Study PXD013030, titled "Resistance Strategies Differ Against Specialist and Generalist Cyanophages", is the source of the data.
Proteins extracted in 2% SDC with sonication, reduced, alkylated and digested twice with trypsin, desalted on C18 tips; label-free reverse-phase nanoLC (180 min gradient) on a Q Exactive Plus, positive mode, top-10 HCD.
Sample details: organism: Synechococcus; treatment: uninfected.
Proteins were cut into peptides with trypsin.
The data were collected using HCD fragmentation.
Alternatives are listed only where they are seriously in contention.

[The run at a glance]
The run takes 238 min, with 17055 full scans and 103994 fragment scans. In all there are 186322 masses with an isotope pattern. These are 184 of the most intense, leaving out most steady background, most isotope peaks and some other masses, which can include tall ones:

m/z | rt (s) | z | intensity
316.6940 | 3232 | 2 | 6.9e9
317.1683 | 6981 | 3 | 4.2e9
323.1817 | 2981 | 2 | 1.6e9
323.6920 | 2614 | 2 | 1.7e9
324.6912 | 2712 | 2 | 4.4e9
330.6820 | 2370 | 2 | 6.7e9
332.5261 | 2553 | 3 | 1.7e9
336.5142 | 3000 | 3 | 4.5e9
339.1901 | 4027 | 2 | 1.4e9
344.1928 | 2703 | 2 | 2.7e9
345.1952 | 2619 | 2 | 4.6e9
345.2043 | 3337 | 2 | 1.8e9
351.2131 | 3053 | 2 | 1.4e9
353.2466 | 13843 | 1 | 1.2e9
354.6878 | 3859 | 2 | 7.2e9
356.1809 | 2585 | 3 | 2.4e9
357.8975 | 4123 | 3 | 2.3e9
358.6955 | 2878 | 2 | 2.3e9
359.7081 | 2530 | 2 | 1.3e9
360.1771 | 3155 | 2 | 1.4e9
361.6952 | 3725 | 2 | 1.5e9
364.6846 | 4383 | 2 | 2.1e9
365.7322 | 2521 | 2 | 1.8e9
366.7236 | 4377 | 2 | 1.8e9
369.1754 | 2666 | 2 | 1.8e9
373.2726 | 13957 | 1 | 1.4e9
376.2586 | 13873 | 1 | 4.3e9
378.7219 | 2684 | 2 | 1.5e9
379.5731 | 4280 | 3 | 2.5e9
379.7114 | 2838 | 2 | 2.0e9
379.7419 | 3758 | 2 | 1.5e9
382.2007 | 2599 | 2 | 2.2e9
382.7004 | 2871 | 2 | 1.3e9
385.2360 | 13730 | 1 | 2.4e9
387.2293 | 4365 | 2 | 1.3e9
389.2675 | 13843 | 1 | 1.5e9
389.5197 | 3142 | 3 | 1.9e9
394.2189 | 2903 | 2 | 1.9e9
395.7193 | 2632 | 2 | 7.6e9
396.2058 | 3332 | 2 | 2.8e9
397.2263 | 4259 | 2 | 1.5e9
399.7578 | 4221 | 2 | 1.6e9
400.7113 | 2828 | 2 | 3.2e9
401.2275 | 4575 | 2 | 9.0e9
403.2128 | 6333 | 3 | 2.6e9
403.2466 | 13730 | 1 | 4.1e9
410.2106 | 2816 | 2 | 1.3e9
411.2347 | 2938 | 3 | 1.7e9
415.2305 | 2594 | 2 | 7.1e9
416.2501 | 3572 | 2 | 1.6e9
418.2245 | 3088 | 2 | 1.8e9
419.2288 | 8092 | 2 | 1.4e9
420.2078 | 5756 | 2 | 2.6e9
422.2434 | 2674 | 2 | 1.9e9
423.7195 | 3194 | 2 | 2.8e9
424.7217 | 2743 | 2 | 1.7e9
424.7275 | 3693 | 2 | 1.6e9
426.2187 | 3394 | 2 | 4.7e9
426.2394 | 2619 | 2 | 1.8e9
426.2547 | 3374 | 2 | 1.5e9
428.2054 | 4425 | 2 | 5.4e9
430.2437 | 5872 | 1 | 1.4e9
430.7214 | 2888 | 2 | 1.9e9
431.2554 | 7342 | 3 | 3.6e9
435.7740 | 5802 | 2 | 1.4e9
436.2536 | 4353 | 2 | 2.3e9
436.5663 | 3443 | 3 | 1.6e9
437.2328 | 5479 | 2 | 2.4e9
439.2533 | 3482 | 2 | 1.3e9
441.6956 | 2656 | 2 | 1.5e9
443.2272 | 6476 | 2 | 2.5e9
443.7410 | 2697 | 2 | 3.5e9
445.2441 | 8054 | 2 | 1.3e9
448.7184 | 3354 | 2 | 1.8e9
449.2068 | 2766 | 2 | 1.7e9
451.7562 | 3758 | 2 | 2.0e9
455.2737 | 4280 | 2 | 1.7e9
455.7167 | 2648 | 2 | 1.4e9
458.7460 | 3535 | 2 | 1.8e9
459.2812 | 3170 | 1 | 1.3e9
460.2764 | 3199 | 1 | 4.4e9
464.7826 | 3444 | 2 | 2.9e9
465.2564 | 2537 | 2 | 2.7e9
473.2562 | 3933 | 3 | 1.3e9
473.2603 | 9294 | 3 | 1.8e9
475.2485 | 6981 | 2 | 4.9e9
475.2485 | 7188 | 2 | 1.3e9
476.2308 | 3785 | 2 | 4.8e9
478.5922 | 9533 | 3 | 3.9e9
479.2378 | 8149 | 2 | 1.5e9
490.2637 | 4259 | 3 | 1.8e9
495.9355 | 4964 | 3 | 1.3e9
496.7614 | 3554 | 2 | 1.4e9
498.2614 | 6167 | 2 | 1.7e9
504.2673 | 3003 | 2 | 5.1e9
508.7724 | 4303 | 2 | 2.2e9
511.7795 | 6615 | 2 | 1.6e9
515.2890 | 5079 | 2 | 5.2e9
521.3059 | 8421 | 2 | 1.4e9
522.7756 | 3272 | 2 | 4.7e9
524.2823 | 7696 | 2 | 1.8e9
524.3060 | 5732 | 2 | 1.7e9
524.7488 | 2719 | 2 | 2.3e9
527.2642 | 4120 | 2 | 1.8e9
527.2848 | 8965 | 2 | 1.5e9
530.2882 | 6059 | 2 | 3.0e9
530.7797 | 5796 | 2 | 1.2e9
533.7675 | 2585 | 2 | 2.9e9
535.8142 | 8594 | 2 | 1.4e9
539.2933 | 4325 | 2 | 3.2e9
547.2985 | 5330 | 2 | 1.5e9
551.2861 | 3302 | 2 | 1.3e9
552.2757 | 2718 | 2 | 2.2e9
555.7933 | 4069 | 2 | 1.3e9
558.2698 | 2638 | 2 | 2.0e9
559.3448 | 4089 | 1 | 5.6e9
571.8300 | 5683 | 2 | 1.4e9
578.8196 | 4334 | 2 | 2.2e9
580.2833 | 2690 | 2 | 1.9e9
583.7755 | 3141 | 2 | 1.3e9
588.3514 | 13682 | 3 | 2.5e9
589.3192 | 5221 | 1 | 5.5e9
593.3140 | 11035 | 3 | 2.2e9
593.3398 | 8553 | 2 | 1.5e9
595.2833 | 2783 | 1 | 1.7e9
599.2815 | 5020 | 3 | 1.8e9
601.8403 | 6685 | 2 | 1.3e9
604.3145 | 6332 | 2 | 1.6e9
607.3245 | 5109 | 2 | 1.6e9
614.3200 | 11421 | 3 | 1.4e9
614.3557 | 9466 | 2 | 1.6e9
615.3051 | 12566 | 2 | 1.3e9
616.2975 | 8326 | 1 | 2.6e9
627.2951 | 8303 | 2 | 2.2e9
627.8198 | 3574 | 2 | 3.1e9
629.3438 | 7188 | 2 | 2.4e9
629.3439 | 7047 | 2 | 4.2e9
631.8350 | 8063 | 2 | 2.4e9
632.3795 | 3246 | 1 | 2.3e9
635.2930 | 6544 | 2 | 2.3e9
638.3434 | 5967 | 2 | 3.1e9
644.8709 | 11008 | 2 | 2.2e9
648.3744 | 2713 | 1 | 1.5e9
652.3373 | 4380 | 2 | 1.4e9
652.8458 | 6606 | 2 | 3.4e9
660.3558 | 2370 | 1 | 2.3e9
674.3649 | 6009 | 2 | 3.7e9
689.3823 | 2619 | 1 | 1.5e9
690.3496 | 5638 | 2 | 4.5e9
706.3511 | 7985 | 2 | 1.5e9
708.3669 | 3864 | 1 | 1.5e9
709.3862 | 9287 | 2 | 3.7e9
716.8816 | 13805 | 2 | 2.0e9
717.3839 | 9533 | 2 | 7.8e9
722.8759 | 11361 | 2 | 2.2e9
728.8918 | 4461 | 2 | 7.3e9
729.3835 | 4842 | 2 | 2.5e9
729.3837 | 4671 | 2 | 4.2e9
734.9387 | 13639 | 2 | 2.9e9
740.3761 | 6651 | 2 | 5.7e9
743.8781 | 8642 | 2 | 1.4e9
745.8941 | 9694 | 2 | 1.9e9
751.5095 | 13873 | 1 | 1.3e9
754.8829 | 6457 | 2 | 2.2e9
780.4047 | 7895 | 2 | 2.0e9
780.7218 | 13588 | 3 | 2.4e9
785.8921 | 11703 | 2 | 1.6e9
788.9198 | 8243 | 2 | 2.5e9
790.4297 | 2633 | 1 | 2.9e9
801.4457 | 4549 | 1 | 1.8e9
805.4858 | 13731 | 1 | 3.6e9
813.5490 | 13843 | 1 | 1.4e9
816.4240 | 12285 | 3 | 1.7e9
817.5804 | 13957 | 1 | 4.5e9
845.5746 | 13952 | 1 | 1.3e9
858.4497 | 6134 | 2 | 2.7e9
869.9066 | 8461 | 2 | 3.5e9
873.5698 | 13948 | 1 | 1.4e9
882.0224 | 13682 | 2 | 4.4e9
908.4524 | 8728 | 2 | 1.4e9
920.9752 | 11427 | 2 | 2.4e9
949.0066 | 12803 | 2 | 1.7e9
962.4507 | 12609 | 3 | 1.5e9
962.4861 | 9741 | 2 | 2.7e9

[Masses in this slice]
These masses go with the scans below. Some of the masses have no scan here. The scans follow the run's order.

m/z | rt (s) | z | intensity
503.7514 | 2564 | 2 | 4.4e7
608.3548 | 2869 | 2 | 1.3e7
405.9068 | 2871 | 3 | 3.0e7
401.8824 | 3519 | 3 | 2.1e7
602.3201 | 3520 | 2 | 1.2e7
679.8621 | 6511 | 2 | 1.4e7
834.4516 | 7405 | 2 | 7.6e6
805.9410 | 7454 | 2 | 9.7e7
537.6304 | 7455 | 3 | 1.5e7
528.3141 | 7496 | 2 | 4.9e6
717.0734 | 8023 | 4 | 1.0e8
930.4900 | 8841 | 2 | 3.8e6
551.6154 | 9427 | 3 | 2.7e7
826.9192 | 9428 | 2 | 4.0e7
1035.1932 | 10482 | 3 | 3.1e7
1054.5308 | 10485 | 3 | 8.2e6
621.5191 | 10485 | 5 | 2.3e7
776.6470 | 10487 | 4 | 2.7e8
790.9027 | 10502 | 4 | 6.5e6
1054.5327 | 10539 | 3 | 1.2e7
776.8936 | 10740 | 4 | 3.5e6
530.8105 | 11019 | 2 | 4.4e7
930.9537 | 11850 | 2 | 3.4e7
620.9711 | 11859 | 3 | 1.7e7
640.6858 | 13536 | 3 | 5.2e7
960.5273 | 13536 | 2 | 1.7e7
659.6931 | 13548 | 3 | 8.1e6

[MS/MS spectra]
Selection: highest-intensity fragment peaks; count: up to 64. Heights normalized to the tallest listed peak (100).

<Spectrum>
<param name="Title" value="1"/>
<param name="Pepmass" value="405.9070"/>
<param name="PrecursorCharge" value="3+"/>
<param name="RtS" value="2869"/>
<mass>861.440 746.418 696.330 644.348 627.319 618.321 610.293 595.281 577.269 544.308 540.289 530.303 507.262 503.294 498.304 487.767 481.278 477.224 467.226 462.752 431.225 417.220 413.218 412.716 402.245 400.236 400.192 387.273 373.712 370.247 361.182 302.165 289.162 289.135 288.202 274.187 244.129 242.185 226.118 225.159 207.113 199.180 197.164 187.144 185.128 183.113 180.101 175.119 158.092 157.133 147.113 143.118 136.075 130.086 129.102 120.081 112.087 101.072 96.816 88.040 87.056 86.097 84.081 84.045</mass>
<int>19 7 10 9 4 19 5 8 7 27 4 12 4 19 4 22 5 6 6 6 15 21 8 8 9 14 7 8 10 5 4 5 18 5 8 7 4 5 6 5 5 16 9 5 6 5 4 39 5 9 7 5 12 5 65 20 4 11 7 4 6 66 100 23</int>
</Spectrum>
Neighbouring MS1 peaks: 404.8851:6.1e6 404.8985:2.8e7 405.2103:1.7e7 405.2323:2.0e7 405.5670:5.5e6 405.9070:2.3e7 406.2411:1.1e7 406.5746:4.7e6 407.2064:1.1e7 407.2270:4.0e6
What each peak is: Q-NH3 immonium at 84.045; K-NH3 immonium at 84.081; L/I immonium at 86.097; D immonium at 88.040; Q immonium at 101.072; R-NH3 immonium at 112.087; y1-NH3 at 158.092; y1 at 175.119; b2-NH3 at 225.159; b2 at 242.185; y2 at 274.187; y6²⁺ at 373.712; y3 at 402.245; y7²⁺ at 431.225; y8²⁺ at 487.767; y4 at 503.294; y9²⁺ at 544.308; y5 at 618.321; y6 at 746.418; y7 at 861.440
Hits: {"KLIDKDTQVR": "almost certain, 99%"}
Further peaks fit a co-eluting peptide: KLQQANLQNR, 3+, precursor 404.90. Ions: y2 at 289.162; b3 at 370.247; y3 at 417.220; b4 at 498.304; y4 at 530.303; y5 at 644.348

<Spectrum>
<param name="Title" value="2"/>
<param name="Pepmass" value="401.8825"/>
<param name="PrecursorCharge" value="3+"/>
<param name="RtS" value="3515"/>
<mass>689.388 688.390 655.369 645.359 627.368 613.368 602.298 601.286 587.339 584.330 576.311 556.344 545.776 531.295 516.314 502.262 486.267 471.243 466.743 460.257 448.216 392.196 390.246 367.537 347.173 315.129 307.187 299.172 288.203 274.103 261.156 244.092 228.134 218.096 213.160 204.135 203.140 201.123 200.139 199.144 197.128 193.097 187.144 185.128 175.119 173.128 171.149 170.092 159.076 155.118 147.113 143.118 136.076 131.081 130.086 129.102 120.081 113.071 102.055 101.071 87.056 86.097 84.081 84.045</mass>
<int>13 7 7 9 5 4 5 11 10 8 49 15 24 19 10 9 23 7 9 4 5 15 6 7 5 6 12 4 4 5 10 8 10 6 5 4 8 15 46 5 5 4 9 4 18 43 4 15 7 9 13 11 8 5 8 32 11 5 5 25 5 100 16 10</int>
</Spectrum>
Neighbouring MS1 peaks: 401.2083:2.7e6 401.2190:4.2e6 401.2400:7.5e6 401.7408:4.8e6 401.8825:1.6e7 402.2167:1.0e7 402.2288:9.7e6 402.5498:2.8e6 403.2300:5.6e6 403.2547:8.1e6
What each peak is: E-H2O immonium at 84.045; K-NH3 immonium at 84.081; L/I immonium at 86.097; Q immonium at 101.071; E immonium at 102.055; y1-H2O at 129.102; y1-NH3 at 130.086; y1 at 147.113; a2 at 173.128; b2 at 201.123; internal-SAD at 274.103; internal-QIG at 299.172; internal-ADQ at 315.129; y3 at 390.246; y8²⁺ at 466.743; y9²⁺ at 502.262; y10²⁺ at 545.776; y5 at 576.311; y6 at 689.388
Hits: {"LSADQIGESRK": "almost certain, 99%"}

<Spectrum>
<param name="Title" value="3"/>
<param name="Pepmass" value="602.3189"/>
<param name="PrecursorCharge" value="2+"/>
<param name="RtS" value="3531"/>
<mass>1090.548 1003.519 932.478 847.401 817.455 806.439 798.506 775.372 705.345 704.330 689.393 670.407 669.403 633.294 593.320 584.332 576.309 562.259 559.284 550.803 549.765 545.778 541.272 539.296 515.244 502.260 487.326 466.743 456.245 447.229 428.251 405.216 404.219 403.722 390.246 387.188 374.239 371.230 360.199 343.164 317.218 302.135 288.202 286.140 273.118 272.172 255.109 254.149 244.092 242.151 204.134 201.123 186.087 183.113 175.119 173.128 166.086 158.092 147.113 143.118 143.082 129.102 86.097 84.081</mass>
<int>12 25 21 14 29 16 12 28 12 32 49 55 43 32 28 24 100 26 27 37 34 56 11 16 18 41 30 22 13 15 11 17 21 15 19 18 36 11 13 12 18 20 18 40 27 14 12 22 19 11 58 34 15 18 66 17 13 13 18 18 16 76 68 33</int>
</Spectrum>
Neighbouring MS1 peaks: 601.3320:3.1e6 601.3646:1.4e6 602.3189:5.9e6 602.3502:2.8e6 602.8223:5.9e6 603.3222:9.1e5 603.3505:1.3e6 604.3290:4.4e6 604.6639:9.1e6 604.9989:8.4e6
Same neutral mass as scan 2, in a different charge state and at about the same time. The peaks in common include scan 2's b2, y1, y3, y5, y6, y8²⁺, y9²⁺ and y10²⁺.
What each peak is: K-NH3 immonium at 84.081; L/I immonium at 86.097; y1-H2O at 129.102; y1 at 147.113; a2 at 173.128; b2-H2O at 183.113; b2 at 201.123; b3-H2O at 254.149; b4 at 387.188; y3 at 390.246; y8²⁺ at 466.743; y9²⁺ at 502.260; b5 at 515.244; y10²⁺ at 545.778; y5-NH3 at 559.284; y5 at 576.309; parent-H2O²⁺ at 593.320; y6 at 689.393; y7 at 817.455; y8 at 932.478; y9 at 1003.519; y10 at 1090.548
Hits: {"LSADQIGESRK": "almost certain, 99%"}

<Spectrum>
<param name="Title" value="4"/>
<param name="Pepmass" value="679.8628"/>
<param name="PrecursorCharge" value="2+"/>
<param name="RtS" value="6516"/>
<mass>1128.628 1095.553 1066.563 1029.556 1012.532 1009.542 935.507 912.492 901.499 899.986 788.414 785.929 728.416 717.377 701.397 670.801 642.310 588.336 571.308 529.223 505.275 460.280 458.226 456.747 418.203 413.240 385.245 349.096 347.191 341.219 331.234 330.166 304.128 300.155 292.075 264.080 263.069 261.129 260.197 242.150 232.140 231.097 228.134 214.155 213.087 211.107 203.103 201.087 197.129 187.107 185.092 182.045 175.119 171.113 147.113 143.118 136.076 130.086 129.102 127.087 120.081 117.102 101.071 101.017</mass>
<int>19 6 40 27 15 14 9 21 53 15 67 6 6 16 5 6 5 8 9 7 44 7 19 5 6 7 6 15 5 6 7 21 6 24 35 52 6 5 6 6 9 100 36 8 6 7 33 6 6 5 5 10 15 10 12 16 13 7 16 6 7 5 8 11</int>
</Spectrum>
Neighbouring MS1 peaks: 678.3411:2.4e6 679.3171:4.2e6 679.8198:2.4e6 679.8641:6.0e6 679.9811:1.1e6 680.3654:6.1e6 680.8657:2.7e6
What each peak is: Q immonium at 101.071; y1-H2O at 129.102; y1-NH3 at 130.086; y1 at 147.113; internal-AE at 201.087; a2 at 203.103; b2-H2O at 213.087; internal-QI-CO at 214.155; internal-VQ at 228.134; b2 at 231.097; internal-QI at 242.150; y2 at 260.197; b3 at 330.166; y3 at 331.234; internal-VQI at 341.219; b4 at 458.226; y4 at 460.280; b5 at 571.308; y5 at 588.336; y6 at 717.377; y7 at 788.414; y8 at 901.499; y9-NH3 at 1012.532; y9 at 1029.556; y10 at 1128.628
Hits: {"TEVQIAEQEAIK": "almost certain, 99%"}

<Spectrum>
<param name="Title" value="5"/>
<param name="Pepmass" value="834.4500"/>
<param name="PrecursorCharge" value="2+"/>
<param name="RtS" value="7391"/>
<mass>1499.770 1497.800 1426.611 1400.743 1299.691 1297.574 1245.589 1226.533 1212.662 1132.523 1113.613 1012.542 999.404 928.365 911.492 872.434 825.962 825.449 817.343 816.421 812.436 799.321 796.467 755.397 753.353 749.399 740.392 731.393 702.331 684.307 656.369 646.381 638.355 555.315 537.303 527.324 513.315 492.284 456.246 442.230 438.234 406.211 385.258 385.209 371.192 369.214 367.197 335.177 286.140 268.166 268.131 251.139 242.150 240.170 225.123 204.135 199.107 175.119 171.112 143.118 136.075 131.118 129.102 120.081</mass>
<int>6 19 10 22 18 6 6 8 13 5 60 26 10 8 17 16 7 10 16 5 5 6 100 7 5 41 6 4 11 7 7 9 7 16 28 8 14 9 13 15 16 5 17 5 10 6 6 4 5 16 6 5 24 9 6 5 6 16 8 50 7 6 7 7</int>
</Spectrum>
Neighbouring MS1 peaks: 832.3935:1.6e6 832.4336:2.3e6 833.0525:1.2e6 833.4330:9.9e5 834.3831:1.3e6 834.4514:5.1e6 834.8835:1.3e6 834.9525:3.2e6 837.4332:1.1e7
What each peak is: a1 at 143.118; b1 at 171.112; y1 at 175.119; internal-PT at 199.107; a2 at 240.170; internal-PTS-H2O at 268.131; b2 at 268.166; internal-PTS at 286.140; b3 at 369.214; internal-PTSV at 385.209; y3 at 385.258; b4-H2O at 438.234; b4 at 456.246; y4 at 513.315; a5 at 527.324; b5-H2O at 537.303; b5 at 555.315; b6-H2O at 638.355; b6 at 656.369; y14-H2O²⁺ at 740.392; y14²⁺ at 749.399; y7 at 796.467; parent-H2O²⁺ at 825.449; b8 at 872.434; y8 at 911.492; y9 at 1012.542; y11 at 1212.662; y12 at 1299.691; y13 at 1400.743; y14 at 1497.800
Hits: {"[+57.0215]-LPTSVTTDPSVQPLR": "highly likely, 85%"}

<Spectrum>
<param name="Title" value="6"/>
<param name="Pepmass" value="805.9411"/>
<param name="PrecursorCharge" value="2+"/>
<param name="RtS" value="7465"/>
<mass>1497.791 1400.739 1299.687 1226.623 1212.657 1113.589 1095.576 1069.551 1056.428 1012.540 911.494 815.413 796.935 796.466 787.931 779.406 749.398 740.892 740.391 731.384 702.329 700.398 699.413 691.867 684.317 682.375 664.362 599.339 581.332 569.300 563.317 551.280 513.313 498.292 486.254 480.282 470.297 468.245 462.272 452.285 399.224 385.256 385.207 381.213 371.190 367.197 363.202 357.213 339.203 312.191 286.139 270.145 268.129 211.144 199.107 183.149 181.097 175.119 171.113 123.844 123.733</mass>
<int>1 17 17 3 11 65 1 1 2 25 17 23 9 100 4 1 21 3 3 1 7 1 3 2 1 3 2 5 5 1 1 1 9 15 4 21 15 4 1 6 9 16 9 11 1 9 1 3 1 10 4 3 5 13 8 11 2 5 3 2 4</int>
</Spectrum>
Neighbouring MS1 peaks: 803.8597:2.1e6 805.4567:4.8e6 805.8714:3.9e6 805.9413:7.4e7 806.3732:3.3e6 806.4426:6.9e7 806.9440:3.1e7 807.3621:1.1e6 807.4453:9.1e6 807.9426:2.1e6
Relative to scan 5, the neutral mass is about 57.02 Da lighter. The peaks in common include scan 5's y7, y8, y9, y11, y12, y13, y14 and y14²⁺. Shifted by that mass: scan 5's b2 to 211.144, b3 to 312.191, b4 to 399.224, b5 to 498.292, b6 to 599.339.
What each peak is: internal-PT-CO at 171.113; y1 at 175.119; internal-PT-H2O at 181.097; a2 at 183.149; internal-PT at 199.107; b2 at 211.144; internal-PTS-H2O at 268.129; internal-PTS at 286.139; b3 at 312.191; internal-QPL at 339.203; b4-H2O at 381.213; internal-PTSV at 385.207; y3 at 385.256; b4 at 399.224; a5 at 470.297; b5-H2O at 480.282; internal-PTSVT at 486.254; b5 at 498.292; y4 at 513.313; b6-H2O at 581.332; b6 at 599.339; b7-H2O at 682.375; y13-H2O²⁺ at 691.867; y6 at 699.413; y14-H2O²⁺ at 740.391; y14-NH3²⁺ at 740.892; y14²⁺ at 749.398; y7 at 796.466; parent-H2O²⁺ at 796.935; b8 at 815.413; y8 at 911.494; y9 at 1012.540; y10-H2O at 1095.576; y10 at 1113.589; y11 at 1212.657; b12 at 1226.623; y12 at 1299.687; y13 at 1400.739; y14 at 1497.791
Hits: {"LPTSVTTDPSVQPLR": "almost certain, 99%"}

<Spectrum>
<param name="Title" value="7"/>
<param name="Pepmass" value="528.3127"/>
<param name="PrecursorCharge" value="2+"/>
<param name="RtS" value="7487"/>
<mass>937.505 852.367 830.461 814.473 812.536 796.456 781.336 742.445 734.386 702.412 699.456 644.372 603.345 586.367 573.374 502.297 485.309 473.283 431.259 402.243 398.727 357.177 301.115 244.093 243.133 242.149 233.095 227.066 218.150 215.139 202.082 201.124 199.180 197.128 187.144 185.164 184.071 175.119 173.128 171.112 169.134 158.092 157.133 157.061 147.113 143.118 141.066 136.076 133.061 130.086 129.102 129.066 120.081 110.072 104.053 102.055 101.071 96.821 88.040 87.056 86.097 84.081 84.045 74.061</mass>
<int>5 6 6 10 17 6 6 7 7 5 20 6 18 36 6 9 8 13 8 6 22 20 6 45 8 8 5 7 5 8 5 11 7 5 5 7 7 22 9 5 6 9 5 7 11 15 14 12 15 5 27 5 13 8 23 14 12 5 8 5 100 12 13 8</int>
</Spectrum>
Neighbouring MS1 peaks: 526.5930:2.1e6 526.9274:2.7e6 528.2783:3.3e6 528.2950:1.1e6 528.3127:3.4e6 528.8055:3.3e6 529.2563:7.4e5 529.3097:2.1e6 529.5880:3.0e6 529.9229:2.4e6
What each peak is: Q-NH3 immonium at 84.045; L/I immonium at 86.097; a1 at 88.040; Q immonium at 101.071; y1-NH3 at 158.092; y1 at 175.119; b2-NH3 at 227.066; b2 at 244.093; b3 at 357.177; y3 at 402.243; y4 at 473.283; y5 at 586.367; y6 at 699.456; y7 at 812.536
Hits: {"DQLILAVQR": "almost certain, 99%"}

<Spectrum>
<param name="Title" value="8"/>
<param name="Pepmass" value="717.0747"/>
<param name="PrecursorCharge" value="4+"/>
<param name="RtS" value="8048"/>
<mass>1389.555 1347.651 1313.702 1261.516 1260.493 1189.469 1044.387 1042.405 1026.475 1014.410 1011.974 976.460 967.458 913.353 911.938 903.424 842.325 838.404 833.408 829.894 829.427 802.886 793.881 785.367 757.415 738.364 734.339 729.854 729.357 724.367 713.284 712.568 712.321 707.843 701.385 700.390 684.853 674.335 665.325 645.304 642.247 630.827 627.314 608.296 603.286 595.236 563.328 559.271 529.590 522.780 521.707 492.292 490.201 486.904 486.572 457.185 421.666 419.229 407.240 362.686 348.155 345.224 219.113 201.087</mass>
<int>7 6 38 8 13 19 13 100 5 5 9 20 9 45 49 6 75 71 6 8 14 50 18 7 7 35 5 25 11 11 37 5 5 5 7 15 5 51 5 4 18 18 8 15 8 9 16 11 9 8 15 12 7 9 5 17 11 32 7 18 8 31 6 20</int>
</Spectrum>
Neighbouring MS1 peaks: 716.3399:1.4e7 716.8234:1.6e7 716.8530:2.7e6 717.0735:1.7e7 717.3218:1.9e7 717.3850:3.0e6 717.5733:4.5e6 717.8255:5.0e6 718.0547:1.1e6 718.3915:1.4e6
What each peak is: -
Hits: no reliable match

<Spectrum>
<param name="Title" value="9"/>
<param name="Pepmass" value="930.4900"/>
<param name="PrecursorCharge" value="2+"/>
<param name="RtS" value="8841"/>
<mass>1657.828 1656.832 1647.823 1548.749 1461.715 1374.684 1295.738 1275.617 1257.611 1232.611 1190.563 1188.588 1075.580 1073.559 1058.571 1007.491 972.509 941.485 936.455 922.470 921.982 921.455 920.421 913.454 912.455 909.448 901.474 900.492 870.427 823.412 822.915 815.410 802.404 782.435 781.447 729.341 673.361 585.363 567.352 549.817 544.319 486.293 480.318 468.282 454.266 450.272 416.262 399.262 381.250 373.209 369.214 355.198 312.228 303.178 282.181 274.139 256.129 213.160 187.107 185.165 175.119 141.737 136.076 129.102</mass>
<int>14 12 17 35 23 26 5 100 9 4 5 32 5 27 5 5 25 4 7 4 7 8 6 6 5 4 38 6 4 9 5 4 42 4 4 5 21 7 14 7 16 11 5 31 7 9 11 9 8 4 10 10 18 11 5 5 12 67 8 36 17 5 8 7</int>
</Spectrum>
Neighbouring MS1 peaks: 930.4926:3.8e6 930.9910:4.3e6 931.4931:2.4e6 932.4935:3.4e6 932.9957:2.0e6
What each peak is: y1 at 175.119; a2 at 185.165; internal-VS at 187.107; b2 at 213.160; internal-VSS-H2O at 256.129; internal-VSS at 274.139; y2 at 303.178; b3 at 312.228; internal-VVSS at 373.209; b4-H2O at 381.250; b4 at 399.262; y3 at 416.262; b5-H2O at 468.282; b5 at 486.293; y4 at 544.319; b6-H2O at 567.352; b6 at 585.363; y5 at 673.361; y6 at 802.404; y15-H2O²⁺ at 815.410; y7 at 901.474; parent-NH3²⁺ at 921.982; b10-H2O at 941.485; y8 at 972.509; b11 at 1058.571; y9 at 1073.559; y10 at 1188.588; y11-H2O at 1257.611; y11 at 1275.617; y12 at 1374.684; y13 at 1461.715; y14 at 1548.749; y15 at 1647.823
Hits: {"IVVSSVSDTAVEEQLQR": "almost certain, 99%"}

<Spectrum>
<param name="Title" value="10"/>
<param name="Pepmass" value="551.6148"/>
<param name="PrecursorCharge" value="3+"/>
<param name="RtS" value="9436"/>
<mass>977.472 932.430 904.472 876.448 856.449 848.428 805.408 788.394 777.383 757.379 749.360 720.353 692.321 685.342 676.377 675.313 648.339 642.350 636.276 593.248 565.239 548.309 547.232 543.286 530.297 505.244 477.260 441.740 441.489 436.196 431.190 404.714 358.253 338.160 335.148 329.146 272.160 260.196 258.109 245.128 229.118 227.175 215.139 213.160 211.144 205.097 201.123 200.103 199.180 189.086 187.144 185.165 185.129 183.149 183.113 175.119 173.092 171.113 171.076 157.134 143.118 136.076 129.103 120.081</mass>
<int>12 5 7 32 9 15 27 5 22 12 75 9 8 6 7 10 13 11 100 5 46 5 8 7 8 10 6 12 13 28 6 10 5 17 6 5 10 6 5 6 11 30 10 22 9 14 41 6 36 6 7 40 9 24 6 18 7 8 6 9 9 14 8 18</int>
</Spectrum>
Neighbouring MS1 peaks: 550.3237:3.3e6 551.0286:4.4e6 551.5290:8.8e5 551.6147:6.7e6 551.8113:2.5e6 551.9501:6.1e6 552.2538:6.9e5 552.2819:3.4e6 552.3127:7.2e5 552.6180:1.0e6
What each peak is: Y immonium at 136.076; internal-LA-CO at 157.134; internal-TA at 173.092; y1 at 175.119; internal-LA at 185.129; a2 at 185.165; internal-AQ at 200.103; internal-EV-CO at 201.123; b2 at 213.160; internal-EV at 229.118; internal-QE at 258.109; internal-AQE at 329.146; y2 at 335.148; y3 at 436.196; b5-H2O at 530.297; y4-H2O at 547.232; b5 at 548.309; y4 at 565.239; y5 at 636.276; y6 at 749.360; b7 at 805.408; y7 at 848.428; b8 at 904.472; y8 at 977.472
Hits: {"IVYTAQEVLAETC[+57.0215]R": "almost certain, 99%"}

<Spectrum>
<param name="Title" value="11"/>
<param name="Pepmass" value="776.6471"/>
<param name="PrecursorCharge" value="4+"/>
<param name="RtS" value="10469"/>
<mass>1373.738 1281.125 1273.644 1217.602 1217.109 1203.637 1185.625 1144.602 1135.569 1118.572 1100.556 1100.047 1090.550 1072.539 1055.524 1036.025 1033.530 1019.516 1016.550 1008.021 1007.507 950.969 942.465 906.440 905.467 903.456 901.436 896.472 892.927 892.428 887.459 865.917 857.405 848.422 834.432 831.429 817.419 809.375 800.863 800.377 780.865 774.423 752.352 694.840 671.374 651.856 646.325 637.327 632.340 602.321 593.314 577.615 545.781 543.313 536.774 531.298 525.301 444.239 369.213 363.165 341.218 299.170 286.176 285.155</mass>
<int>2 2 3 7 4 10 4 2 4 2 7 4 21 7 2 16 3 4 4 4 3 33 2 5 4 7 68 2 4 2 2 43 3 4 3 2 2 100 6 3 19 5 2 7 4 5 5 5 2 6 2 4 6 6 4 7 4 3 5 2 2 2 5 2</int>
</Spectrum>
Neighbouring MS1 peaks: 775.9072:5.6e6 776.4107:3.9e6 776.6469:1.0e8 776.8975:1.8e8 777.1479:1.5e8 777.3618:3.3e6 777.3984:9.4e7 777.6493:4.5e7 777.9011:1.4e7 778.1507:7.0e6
What each peak is: internal-GVQ at 285.155; b3 at 286.176; internal-QGL at 299.170; internal-GLVA at 341.218; internal-QYA at 363.165; b4-H2O at 369.213; b5 at 444.239; b6-H2O at 525.301; y4 at 531.298; b6 at 543.313; y15³⁺ at 577.615; y10²⁺ at 637.327; y5 at 646.325; b7 at 671.374; y11²⁺ at 694.840; y12²⁺ at 752.352; y6 at 774.423; y13²⁺ at 780.865; y14-H2O²⁺ at 800.377; y14-NH3²⁺ at 800.863; y14²⁺ at 809.375; b8-NH3 at 817.419; b8 at 834.432; y15-NH3²⁺ at 857.405; y15²⁺ at 865.917; y16-H2O²⁺ at 892.428; y16-NH3²⁺ at 892.927; y16²⁺ at 901.436; y7 at 903.456; b9 at 905.467; y25³⁺ at 906.440; y17-NH3²⁺ at 942.465; y17²⁺ at 950.969; y18²⁺ at 1007.507; y8 at 1016.550; b10 at 1033.530; y19²⁺ at 1036.025; b11-H2O at 1072.539; b11 at 1090.550; y20²⁺ at 1100.047; y20²⁺ iso1 at 1100.556; y21²⁺ at 1135.569; y9 at 1144.602; b12-H2O at 1185.625; b12 at 1203.637; y22²⁺ at 1217.109; y22²⁺ iso1 at 1217.602; y10 at 1273.644; y23²⁺ at 1281.125; b14 at 1373.738
Hits: {"ALTTGVQYAQGLVALGGDDEQLEKDNNKR": "almost certain, 99%"}

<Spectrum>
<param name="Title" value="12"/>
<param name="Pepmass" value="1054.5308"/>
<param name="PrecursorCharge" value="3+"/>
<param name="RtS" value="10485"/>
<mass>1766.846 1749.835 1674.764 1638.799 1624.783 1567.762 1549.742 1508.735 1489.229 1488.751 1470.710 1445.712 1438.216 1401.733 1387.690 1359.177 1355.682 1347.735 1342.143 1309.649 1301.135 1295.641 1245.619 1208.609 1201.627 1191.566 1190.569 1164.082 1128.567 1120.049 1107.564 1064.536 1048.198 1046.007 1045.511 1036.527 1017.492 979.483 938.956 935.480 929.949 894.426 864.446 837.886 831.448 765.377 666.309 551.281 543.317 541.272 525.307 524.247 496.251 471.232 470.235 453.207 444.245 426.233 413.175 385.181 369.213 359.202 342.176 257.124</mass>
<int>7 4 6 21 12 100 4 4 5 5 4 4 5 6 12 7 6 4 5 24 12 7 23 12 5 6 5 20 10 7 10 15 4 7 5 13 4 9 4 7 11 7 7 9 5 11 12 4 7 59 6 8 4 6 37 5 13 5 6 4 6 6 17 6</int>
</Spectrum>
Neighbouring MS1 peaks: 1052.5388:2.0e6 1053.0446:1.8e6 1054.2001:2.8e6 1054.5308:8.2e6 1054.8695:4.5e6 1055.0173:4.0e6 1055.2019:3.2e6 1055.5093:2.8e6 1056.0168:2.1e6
What each peak is: b4-H2O at 369.213; b5-H2O at 426.233; b5 at 444.245; b6-H2O at 525.307; b6 at 543.317; y18²⁺ at 1036.527; y20-H2O²⁺ at 1120.049; y23-H2O²⁺ at 1301.135; y27²⁺ at 1489.229
Hits: {"ALTTGVQYAQGLVALGGDDEQLEK[+58.0055]DNNKR": "less likely, 15%", "ALTTGVQYAQGLVALGGDDEQLEKDNNK[+58.0055]R": "less likely, 15%"}

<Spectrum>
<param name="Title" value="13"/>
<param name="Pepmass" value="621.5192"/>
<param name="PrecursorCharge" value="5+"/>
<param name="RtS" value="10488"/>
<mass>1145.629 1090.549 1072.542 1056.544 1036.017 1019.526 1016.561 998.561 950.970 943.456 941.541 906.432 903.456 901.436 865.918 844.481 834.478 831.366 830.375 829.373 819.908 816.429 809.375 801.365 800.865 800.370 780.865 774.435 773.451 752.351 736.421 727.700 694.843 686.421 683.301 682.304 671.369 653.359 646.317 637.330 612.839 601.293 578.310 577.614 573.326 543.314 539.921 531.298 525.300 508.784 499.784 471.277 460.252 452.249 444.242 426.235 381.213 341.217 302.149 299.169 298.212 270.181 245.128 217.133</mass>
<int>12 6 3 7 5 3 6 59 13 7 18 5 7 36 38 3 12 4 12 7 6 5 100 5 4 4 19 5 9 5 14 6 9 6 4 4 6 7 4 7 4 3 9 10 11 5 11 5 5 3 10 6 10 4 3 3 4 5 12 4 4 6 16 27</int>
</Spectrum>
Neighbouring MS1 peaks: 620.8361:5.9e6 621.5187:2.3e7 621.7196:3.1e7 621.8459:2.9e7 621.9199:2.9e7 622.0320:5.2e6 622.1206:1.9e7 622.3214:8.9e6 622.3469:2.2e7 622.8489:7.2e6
Same neutral mass as scan 11, in a different charge state and at about the same time. Recurring here: that scan's y12²⁺, y13²⁺, y14²⁺, y15²⁺, y15³⁺, y16²⁺, y17²⁺ and y19²⁺.
What each peak is: internal-GLV at 270.181; internal-QGL at 299.169; internal-GLVA at 341.217; b5-H2O at 426.235; b5 at 444.242; y8²⁺ at 508.784; b6-H2O at 525.300; y4 at 531.298; y14³⁺ at 539.921; b6 at 543.314; y15³⁺ at 577.614; y16³⁺ at 601.293; y10²⁺ at 637.330; y5 at 646.317; b7-H2O at 653.359; b7 at 671.369; y11²⁺ at 694.843; y12²⁺ at 752.351; y6 at 774.435; y13²⁺ at 780.865; y14-H2O²⁺ at 800.370; y14-NH3²⁺ at 800.865; y14-NH3²⁺ iso1 at 801.365; y14²⁺ at 809.375; b8-H2O at 816.429; y15²⁺ at 865.918; y16²⁺ at 901.436; y7 at 903.456; y17²⁺ at 950.970; y8 at 1016.561; y19²⁺ at 1036.017; b11-H2O at 1072.542; b11 at 1090.549
Hits: {"ALTTGVQYAQGLVALGGDDEQLEKDNNKR": "almost certain, 99%"}
Further peaks fit a co-eluting peptide: PFGPASLLGVER, 2+, precursor 621.85. Ions: b2 at 245.128; b3 at 302.149; y4 at 460.252; y6 at 686.421; y7 at 773.451; y9 at 941.541; y10 at 998.561; y11 at 1145.629

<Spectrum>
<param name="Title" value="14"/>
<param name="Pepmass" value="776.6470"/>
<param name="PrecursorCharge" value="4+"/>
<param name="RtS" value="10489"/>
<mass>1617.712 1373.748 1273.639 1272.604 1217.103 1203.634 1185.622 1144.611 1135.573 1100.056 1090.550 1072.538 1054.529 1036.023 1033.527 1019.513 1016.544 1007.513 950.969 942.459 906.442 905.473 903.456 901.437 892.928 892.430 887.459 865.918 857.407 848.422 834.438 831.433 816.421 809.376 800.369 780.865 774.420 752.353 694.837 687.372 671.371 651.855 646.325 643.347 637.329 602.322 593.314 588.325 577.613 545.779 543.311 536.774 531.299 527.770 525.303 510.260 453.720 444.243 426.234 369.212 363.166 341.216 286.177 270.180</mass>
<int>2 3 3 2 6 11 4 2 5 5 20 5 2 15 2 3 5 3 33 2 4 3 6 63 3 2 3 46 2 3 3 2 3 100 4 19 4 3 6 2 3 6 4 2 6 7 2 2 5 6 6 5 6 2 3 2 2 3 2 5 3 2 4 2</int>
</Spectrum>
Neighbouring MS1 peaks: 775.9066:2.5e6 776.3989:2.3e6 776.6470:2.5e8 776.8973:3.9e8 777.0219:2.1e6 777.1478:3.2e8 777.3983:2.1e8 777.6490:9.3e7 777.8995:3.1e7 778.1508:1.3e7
The same precursor as scan 11 and at about the same time. Recurring here: scan 11's y16²⁺, y17²⁺, y18²⁺, y19²⁺, y20²⁺, y21²⁺, y22²⁺ and y25³⁺.
What each peak is: internal-GLV at 270.180; b3 at 286.177; internal-GLVA at 341.216; internal-QYA at 363.166; b4-H2O at 369.212; b5-H2O at 426.234; b5 at 444.243; b6-H2O at 525.303; y4 at 531.299; b6 at 543.311; y15³⁺ at 577.613; y10²⁺ at 637.329; y5 at 646.325; b7 at 671.371; y11²⁺ at 694.837; y12²⁺ at 752.353; y6 at 774.420; y13²⁺ at 780.865; y14-H2O²⁺ at 800.369; y14²⁺ at 809.376; b8-H2O at 816.421; b8 at 834.438; y15-NH3²⁺ at 857.407; y15²⁺ at 865.918; y16-H2O²⁺ at 892.430; y16-NH3²⁺ at 892.928; y16²⁺ at 901.437; y7 at 903.456; b9 at 905.473; y25³⁺ at 906.442; y17-NH3²⁺ at 942.459; y17²⁺ at 950.969; y18²⁺ at 1007.513; y8 at 1016.544; b10 at 1033.527; y19²⁺ at 1036.023; b11-H2O at 1072.538; b11 at 1090.550; y20²⁺ at 1100.056; y21²⁺ at 1135.573; y9 at 1144.611; b12-H2O at 1185.622; b12 at 1203.634; y22²⁺ at 1217.103; y23-NH3²⁺ at 1272.604; y10 at 1273.639; b14 at 1373.748
Hits: {"ALTTGVQYAQGLVALGGDDEQLEKDNNKR": "almost certain, 99%"}

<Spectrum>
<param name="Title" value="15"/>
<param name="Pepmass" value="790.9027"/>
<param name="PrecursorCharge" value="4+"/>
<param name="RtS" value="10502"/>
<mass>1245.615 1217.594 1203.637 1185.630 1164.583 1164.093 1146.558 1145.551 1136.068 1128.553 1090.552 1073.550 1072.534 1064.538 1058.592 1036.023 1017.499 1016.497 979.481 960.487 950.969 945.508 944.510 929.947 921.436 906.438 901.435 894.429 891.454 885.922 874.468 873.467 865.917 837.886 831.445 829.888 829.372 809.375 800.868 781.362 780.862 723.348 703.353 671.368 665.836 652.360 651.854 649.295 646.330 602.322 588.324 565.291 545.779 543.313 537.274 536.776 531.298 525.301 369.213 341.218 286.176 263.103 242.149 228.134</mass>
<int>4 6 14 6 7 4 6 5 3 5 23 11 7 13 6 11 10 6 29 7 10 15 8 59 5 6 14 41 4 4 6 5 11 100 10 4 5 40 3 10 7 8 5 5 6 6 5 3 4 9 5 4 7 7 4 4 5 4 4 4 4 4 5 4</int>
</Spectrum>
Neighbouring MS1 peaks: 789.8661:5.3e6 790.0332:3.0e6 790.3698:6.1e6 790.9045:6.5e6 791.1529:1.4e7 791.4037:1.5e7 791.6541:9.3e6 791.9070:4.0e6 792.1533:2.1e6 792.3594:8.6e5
What each peak is: internal-VQ at 228.134; internal-QL at 242.149; b3 at 286.176; internal-GLVA at 341.218; b4-H2O at 369.213; b6-H2O at 525.301; y4 at 531.298; b6 at 543.313; y5 at 646.330; y10²⁺ at 665.836; b7 at 671.368; y11²⁺ at 723.348; y12²⁺ at 780.862; y12²⁺ iso1 at 781.362; y13-NH3²⁺ at 800.868; y13²⁺ at 809.375; y14-NH3²⁺ at 829.372; y6 at 831.445; y14²⁺ at 837.886; y15-NH3²⁺ at 885.922; y15²⁺ at 894.429; y16-NH3²⁺ at 921.436; y16²⁺ at 929.947; y7 at 960.487; y17²⁺ at 979.481; b10-NH3 at 1016.497; y18²⁺ at 1036.023; y19²⁺ at 1064.538; b11-H2O at 1072.534; b11 at 1090.552; y20²⁺ at 1128.553; y21²⁺ at 1164.093; b12-H2O at 1185.630; b12 at 1203.637; y22²⁺ at 1245.615
Hits: {"ALTTGVQYAQGLVALGGDDEQLEK[+57.0215]DNNKR": "about even, 40%", "ALTTGVQYAQGLVALGGDDEQLEKDNNK[+57.0215]R": "less likely, 20%", "ALTTGVQYAQGLVALGGDDEQLEKD[+57.0215]NNKR": "less likely, 15%"}

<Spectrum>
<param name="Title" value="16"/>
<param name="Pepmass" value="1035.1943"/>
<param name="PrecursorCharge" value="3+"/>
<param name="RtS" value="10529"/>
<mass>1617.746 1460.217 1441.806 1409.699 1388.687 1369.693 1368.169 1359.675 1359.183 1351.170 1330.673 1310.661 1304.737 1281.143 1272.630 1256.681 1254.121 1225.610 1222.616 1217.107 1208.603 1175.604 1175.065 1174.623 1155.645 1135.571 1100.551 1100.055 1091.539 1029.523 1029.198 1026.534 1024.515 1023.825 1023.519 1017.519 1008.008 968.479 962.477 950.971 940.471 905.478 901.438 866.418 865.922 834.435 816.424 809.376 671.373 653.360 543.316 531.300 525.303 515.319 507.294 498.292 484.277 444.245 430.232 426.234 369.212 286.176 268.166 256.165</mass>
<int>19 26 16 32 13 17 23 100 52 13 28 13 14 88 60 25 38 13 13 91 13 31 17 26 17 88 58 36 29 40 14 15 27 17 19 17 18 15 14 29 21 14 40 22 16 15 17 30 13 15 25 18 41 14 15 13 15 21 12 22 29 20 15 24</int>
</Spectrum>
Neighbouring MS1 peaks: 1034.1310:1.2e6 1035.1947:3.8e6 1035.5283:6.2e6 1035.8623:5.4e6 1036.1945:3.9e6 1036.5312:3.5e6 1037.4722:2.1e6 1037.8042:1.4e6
The same neutral mass as scan 13, at another charge. The peaks in common include that scan's b5, b6, b7, y4, y14²⁺, y15²⁺, y16²⁺ and y17²⁺.
What each peak is: b3-H2O at 268.166; b3 at 286.176; b4-H2O at 369.212; b5-H2O at 426.234; b5 at 444.245; a6 at 515.319; b6-H2O at 525.303; y4 at 531.300; b6 at 543.316; b7-H2O at 653.360; b7 at 671.373; y14²⁺ at 809.376; b8-H2O at 816.424; b8 at 834.435; y15²⁺ at 865.922; y15²⁺ iso1 at 866.418; y16²⁺ at 901.438; b9 at 905.478; y17²⁺ at 950.971; parent-H2O³⁺ at 1029.198; parent-NH3³⁺ at 1029.523; y20-NH3²⁺ at 1091.539; y20²⁺ at 1100.055; y20²⁺ iso1 at 1100.551; y21²⁺ at 1135.571; y22-NH3²⁺ at 1208.603; y22²⁺ at 1217.107; y23-NH3²⁺ at 1272.630; y23²⁺ at 1281.143; y24²⁺ at 1330.673; y25²⁺ at 1359.183; y25²⁺ iso1 at 1359.675; y11 at 1388.687; y26²⁺ at 1409.699; y27²⁺ at 1460.217; y14 at 1617.746
Hits: {"ALTTGVQYAQGLVALGGDDEQLEKDNNKR": "almost certain, 99%"}

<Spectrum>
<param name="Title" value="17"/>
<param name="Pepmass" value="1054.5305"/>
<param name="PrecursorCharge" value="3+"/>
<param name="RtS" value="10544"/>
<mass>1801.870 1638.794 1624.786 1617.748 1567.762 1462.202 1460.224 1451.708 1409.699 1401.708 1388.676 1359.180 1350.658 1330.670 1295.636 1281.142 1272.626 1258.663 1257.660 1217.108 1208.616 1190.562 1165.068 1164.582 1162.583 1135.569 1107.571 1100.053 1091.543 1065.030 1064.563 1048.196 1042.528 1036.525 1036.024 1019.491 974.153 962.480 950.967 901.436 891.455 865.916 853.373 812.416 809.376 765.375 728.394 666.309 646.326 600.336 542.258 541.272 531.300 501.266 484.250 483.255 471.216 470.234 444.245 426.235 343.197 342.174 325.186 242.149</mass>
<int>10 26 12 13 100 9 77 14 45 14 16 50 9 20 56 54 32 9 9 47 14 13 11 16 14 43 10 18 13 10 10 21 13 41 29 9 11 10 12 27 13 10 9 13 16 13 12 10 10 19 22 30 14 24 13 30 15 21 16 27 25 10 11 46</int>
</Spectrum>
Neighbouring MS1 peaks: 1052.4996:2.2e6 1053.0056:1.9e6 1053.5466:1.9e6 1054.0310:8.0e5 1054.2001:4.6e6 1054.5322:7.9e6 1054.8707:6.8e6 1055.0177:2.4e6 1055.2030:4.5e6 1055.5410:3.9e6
What each peak is: -
Hits: no confident match

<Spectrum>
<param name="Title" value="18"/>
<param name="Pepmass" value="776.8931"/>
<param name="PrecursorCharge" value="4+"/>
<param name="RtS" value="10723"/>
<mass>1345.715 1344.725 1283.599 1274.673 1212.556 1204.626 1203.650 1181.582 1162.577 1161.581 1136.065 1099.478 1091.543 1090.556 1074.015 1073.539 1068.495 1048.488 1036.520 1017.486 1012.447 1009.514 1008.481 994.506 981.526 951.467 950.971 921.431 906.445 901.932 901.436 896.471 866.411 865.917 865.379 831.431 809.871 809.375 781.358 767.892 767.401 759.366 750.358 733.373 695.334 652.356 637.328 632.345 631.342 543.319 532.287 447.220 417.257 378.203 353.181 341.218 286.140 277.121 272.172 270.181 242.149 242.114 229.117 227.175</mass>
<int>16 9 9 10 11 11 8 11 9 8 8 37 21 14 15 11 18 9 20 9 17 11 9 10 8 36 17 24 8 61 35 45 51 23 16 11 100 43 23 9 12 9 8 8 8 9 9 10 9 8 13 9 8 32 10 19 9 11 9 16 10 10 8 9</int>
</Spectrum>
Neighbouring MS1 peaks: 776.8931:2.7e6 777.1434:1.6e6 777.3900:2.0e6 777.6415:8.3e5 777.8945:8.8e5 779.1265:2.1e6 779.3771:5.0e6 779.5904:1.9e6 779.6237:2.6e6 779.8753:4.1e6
Relative to scan 16, this peptide measures about 0.98 Da heavier. The peaks in common include scan 16's b6. Moved by the same mass, divided by the ion's charge: scan 16's y4 to 532.287, y14²⁺ to 809.871, y15²⁺ to 866.411, y16²⁺ to 901.932, y17²⁺ to 951.467.
What each peak is: internal-ALG at 242.149; internal-GLV at 270.181; internal-GLVA at 341.218; y3 at 417.257; y4 at 532.287; b6 at 543.319; y11²⁺ at 695.334; y13²⁺ at 781.358; y14²⁺ at 809.871; y15²⁺ at 866.411; y16²⁺ at 901.932; y17²⁺ at 951.467; y19²⁺ at 1036.520; b11-NH3 at 1073.539; b11 at 1090.556; y20-H2O²⁺ at 1091.543; y21²⁺ at 1136.065; b12 at 1203.650
Hits: {"ALTTGVQYAQGLVALGGDDEQLEKDN[+0.9840]NKR": "more likely than not, 80%", "ALTTGVQYAQGLVALGGDDEQLEKDNN[+0.9840]KR": "less likely, 5%"}

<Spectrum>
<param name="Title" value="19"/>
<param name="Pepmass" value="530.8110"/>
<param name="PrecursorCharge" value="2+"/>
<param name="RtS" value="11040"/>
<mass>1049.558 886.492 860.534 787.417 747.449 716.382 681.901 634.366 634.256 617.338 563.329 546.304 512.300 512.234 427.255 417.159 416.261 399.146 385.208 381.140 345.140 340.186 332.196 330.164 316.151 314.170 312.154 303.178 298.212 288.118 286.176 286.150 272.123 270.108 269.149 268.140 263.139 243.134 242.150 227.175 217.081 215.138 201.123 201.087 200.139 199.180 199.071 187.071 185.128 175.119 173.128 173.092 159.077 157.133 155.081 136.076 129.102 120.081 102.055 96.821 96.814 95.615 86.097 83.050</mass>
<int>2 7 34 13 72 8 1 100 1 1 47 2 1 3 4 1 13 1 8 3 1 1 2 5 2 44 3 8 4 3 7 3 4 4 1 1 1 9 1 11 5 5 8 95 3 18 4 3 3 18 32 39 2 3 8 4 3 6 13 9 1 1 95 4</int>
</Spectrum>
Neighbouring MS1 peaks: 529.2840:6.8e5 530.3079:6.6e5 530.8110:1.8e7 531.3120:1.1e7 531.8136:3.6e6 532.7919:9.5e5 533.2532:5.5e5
What each peak is: L/I immonium at 86.097; E immonium at 102.055; F immonium at 120.081; internal-LA-CO at 157.133; a2 at 173.092; y1 at 175.119; internal-LA at 185.128; internal-IL-CO at 199.180; b2 at 201.087; internal-EI-CO at 215.138; internal-IL at 227.175; internal-LQ at 242.150; internal-EI at 243.134; y2-NH3 at 286.150; a3 at 286.176; internal-ILA at 298.212; y2 at 303.178; b3 at 314.170; internal-LAF at 332.196; y3 at 416.261; b4 at 427.255; y4-NH3 at 546.304; y4 at 563.329; y5-NH3 at 617.338; y5 at 634.366; y6 at 747.449; y7 at 860.534
Hits: {"AEILAFLQR": "almost certain, 99%"}

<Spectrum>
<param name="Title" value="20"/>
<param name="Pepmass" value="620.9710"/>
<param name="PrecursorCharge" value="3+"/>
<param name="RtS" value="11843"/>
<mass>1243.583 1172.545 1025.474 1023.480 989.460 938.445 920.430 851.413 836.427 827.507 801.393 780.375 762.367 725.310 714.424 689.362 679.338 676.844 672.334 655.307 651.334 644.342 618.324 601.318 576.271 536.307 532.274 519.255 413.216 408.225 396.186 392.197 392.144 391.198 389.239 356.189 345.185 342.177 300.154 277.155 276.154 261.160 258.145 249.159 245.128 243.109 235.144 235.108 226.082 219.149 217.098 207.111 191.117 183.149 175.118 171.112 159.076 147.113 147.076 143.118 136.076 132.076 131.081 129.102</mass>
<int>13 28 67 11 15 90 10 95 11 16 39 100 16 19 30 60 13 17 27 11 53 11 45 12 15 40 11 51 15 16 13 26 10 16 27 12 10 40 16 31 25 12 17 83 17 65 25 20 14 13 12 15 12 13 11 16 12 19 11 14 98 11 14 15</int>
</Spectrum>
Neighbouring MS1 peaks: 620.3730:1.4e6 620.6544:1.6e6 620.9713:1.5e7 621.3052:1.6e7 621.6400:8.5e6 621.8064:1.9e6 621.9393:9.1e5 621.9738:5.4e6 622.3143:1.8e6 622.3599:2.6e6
What each peak is: y1-H2O at 129.102; internal-SA-CO at 131.081; Y immonium at 136.076; internal-VA-CO at 143.118; y1 at 147.113; internal-SA at 159.076; internal-VA at 171.112; internal-FS-CO at 207.111; internal-FS-H2O at 217.098; internal-FS at 235.108; internal-NQ at 243.109; a2 at 249.159; y2-H2O at 258.145; internal-FL at 261.160; y2 at 276.154; b2 at 277.155; internal-NQV at 342.177; internal-INQ at 356.189; y3 at 389.239; b3 at 391.198; internal-EDF at 392.144; internal-NQVA at 413.216; b4 at 519.255; y4 at 536.307; b5 at 618.324; y5 at 651.334; b6-NH3 at 672.334; b6 at 689.362; y6-H2O at 762.367; y6 at 780.375; b7 at 836.427; y7 at 851.413; y8-H2O at 920.430; y8 at 938.445; y9 at 1025.474; y10 at 1172.545; y11 at 1243.583
Hits: {"YINQVAFSSAEDFLEK": "almost certain, 99%"}

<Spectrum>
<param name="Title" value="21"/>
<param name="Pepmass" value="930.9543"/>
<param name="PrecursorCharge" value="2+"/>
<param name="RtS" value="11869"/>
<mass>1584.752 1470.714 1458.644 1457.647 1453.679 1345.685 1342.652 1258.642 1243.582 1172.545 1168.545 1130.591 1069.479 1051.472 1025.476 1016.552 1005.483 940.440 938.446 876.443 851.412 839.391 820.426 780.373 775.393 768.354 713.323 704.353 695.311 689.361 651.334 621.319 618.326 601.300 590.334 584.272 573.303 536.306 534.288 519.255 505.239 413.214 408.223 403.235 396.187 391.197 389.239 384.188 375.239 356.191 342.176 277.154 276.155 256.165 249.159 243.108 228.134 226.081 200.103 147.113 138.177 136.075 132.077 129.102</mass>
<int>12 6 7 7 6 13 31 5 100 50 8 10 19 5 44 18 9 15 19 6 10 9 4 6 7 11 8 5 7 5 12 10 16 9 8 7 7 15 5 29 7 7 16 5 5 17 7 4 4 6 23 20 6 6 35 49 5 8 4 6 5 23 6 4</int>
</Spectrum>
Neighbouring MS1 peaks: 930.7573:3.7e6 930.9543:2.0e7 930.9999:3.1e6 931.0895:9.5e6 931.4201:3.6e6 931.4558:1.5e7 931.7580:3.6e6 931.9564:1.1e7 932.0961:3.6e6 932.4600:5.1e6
The same neutral mass as scan 20, at another charge and at about the same time. Shared peaks include scan 20's y4, y5, y6, y7, y8, y9, y10 and y11.
What each peak is: y1-H2O at 129.102; Y immonium at 136.075; y1 at 147.113; internal-IN at 228.134; internal-NQ at 243.108; a2 at 249.159; y2 at 276.155; b2 at 277.154; internal-NQV at 342.176; internal-INQ at 356.191; y3 at 389.239; b3 at 391.197; internal-NQVA at 413.214; b4 at 519.255; y4 at 536.306; b5-NH3 at 601.300; b5 at 618.326; y5 at 651.334; b6 at 689.361; y6 at 780.373; y7 at 851.412; y8 at 938.446; y9 at 1025.476; y10 at 1172.545; y11 at 1243.582; y12 at 1342.652; y13-NH3 at 1453.679; y13 at 1470.714; y14 at 1584.752
Hits: {"YINQVAFSSAEDFLEK": "almost certain, 99%"}
Further peaks fit a co-eluting peptide: LAAFLSQNPVQEQLFR, 2+, precursor 931.00. Ions: b3 at 256.165; b4 at 403.235; y6 at 820.426; y8 at 1016.552; y9 at 1130.591; y11 at 1345.685

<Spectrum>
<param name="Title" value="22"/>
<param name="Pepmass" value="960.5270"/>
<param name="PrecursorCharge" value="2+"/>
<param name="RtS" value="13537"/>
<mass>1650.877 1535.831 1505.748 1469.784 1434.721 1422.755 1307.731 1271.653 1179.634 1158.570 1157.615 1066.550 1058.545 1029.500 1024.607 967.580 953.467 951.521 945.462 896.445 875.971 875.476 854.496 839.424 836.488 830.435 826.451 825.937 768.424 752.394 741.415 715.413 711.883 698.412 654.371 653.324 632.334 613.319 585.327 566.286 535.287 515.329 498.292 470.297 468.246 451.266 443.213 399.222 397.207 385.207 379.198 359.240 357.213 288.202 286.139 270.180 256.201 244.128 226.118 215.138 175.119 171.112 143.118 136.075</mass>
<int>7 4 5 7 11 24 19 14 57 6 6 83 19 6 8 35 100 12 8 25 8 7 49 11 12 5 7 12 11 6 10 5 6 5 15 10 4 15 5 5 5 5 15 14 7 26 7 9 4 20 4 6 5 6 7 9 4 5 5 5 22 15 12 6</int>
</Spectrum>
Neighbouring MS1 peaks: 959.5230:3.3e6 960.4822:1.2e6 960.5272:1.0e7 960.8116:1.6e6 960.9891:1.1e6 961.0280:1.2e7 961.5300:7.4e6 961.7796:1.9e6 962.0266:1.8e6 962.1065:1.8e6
What each peak is: Y immonium at 136.075; a2 at 143.118; b2 at 171.112; y1 at 175.119; internal-DK at 244.128; b3 at 270.180; y2 at 288.202; a4 at 357.213; b4 at 385.207; internal-VDLD at 443.213; y3 at 451.266; a5 at 470.297; b5 at 498.292; a6 at 585.327; b6 at 613.319; y5 at 653.324; y12²⁺ at 654.371; y13²⁺ at 711.883; b7 at 741.415; y6 at 752.394; y14²⁺ at 768.424; y15²⁺ at 825.937; b8-H2O at 836.488; y7 at 839.424; b8 at 854.496; y16²⁺ at 875.476; y16²⁺ iso1 at 875.971; y8 at 896.445; parent-H2O²⁺ at 951.521; y9 at 953.467; b9 at 967.580; b10 at 1024.607; y10 at 1066.550; y11 at 1179.634; y12 at 1307.731; y13 at 1422.755; b15 at 1469.784; y14 at 1535.831; y15 at 1650.877
Hits: {"GLVDLDKLLGGSVSDYIR": "almost certain, 99%"}

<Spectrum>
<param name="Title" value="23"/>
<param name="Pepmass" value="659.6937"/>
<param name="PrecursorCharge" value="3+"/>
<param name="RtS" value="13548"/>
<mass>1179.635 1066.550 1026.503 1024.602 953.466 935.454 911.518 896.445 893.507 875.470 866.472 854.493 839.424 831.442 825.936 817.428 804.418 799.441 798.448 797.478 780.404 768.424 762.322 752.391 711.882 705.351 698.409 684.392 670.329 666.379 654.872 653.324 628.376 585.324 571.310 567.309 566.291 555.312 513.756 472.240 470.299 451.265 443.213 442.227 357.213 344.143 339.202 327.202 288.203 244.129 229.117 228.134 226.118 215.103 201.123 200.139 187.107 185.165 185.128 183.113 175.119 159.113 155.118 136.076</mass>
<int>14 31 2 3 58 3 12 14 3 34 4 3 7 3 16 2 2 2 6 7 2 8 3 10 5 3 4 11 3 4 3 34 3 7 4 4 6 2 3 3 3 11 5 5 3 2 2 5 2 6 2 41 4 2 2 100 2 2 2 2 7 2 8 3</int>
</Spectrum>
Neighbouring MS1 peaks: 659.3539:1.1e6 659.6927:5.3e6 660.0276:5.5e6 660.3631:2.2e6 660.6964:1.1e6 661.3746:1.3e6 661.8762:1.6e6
Relative to scan 22, the neutral mass is about 57.02 Da heavier. The peaks in common include that scan's y8, y9, y10, y11, y13²⁺, y14²⁺, y15²⁺ and y16²⁺. Shifted by that mass: that scan's b2 to 228.134, b3 to 327.202, b4 to 442.227, b5 to 555.312, b8 to 911.518.
What each peak is: Y immonium at 136.076; internal-SV-CO at 159.113; y1 at 175.119; internal-SV at 187.107; a2 at 200.139; internal-DL-CO at 201.123; internal-VD at 215.103; b2 at 228.134; internal-DL at 229.117; internal-DK at 244.129; y2 at 288.203; b3 at 327.202; internal-DLD at 344.143; internal-LDK at 357.213; b4 at 442.227; internal-VDLD at 443.213; y3 at 451.265; internal-LDKL at 470.299; internal-DLDK at 472.240; b5 at 555.312; y4 at 566.291; y5 at 653.324; y13²⁺ at 711.882; y6 at 752.391; y14²⁺ at 768.424; y15-NH3²⁺ at 817.428; y15²⁺ at 825.936; y7 at 839.424; y16-H2O²⁺ at 866.472; y16²⁺ at 875.470; b8-H2O at 893.507; y8 at 896.445; b8 at 911.518; y9-H2O at 935.454; y9 at 953.466; b9 at 1024.602; y10 at 1066.550; y11 at 1179.635
Hits: {"[+57.0215]-GLVDLDKLLGGSVSDYIR": "more likely than not, 70%"}

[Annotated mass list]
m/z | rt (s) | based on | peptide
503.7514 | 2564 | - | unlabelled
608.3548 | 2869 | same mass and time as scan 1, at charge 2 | KLIDKDTQVR
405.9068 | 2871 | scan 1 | KLIDKDTQVR
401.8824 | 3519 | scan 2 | LSADQIGESRK
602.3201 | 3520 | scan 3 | LSADQIGESRK
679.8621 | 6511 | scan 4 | TEVQIAEQEAIK
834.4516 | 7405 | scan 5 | [+57.0215]-LPTSVTTDPSVQPLR
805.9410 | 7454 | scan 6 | LPTSVTTDPSVQPLR
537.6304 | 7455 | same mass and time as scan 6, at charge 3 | LPTSVTTDPSVQPLR
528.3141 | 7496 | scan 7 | DQLILAVQR
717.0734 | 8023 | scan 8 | unlabelled
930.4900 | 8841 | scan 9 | IVVSSVSDTAVEEQLQR
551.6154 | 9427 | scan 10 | IVYTAQEVLAETC[+57.0215]R
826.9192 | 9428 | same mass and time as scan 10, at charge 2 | IVYTAQEVLAETC[+57.0215]R
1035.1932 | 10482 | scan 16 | ALTTGVQYAQGLVALGGDDEQLEKDNNKR
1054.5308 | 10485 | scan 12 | ALTTGVQYAQGLVALGGDDEQLEK[+58.0055]DNNKR (only a guess)
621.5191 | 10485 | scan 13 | ALTTGVQYAQGLVALGGDDEQLEKDNNKR
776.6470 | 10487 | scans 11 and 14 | ALTTGVQYAQGLVALGGDDEQLEKDNNKR
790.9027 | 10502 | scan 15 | ALTTGVQYAQGLVALGGDDEQLEK[+57.0215]DNNKR (only a guess)
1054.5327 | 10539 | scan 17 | unlabelled
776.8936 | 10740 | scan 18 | ALTTGVQYAQGLVALGGDDEQLEKDN[+0.9840]NKR (site uncertain)
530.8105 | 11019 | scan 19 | AEILAFLQR
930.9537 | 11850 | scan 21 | YINQVAFSSAEDFLEK
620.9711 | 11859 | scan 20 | YINQVAFSSAEDFLEK
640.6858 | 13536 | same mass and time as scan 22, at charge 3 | GLVDLDKLLGGSVSDYIR
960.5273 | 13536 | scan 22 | GLVDLDKLLGGSVSDYIR
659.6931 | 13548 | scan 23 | [+57.0215]-GLVDLDKLLGGSVSDYIR (uncertain)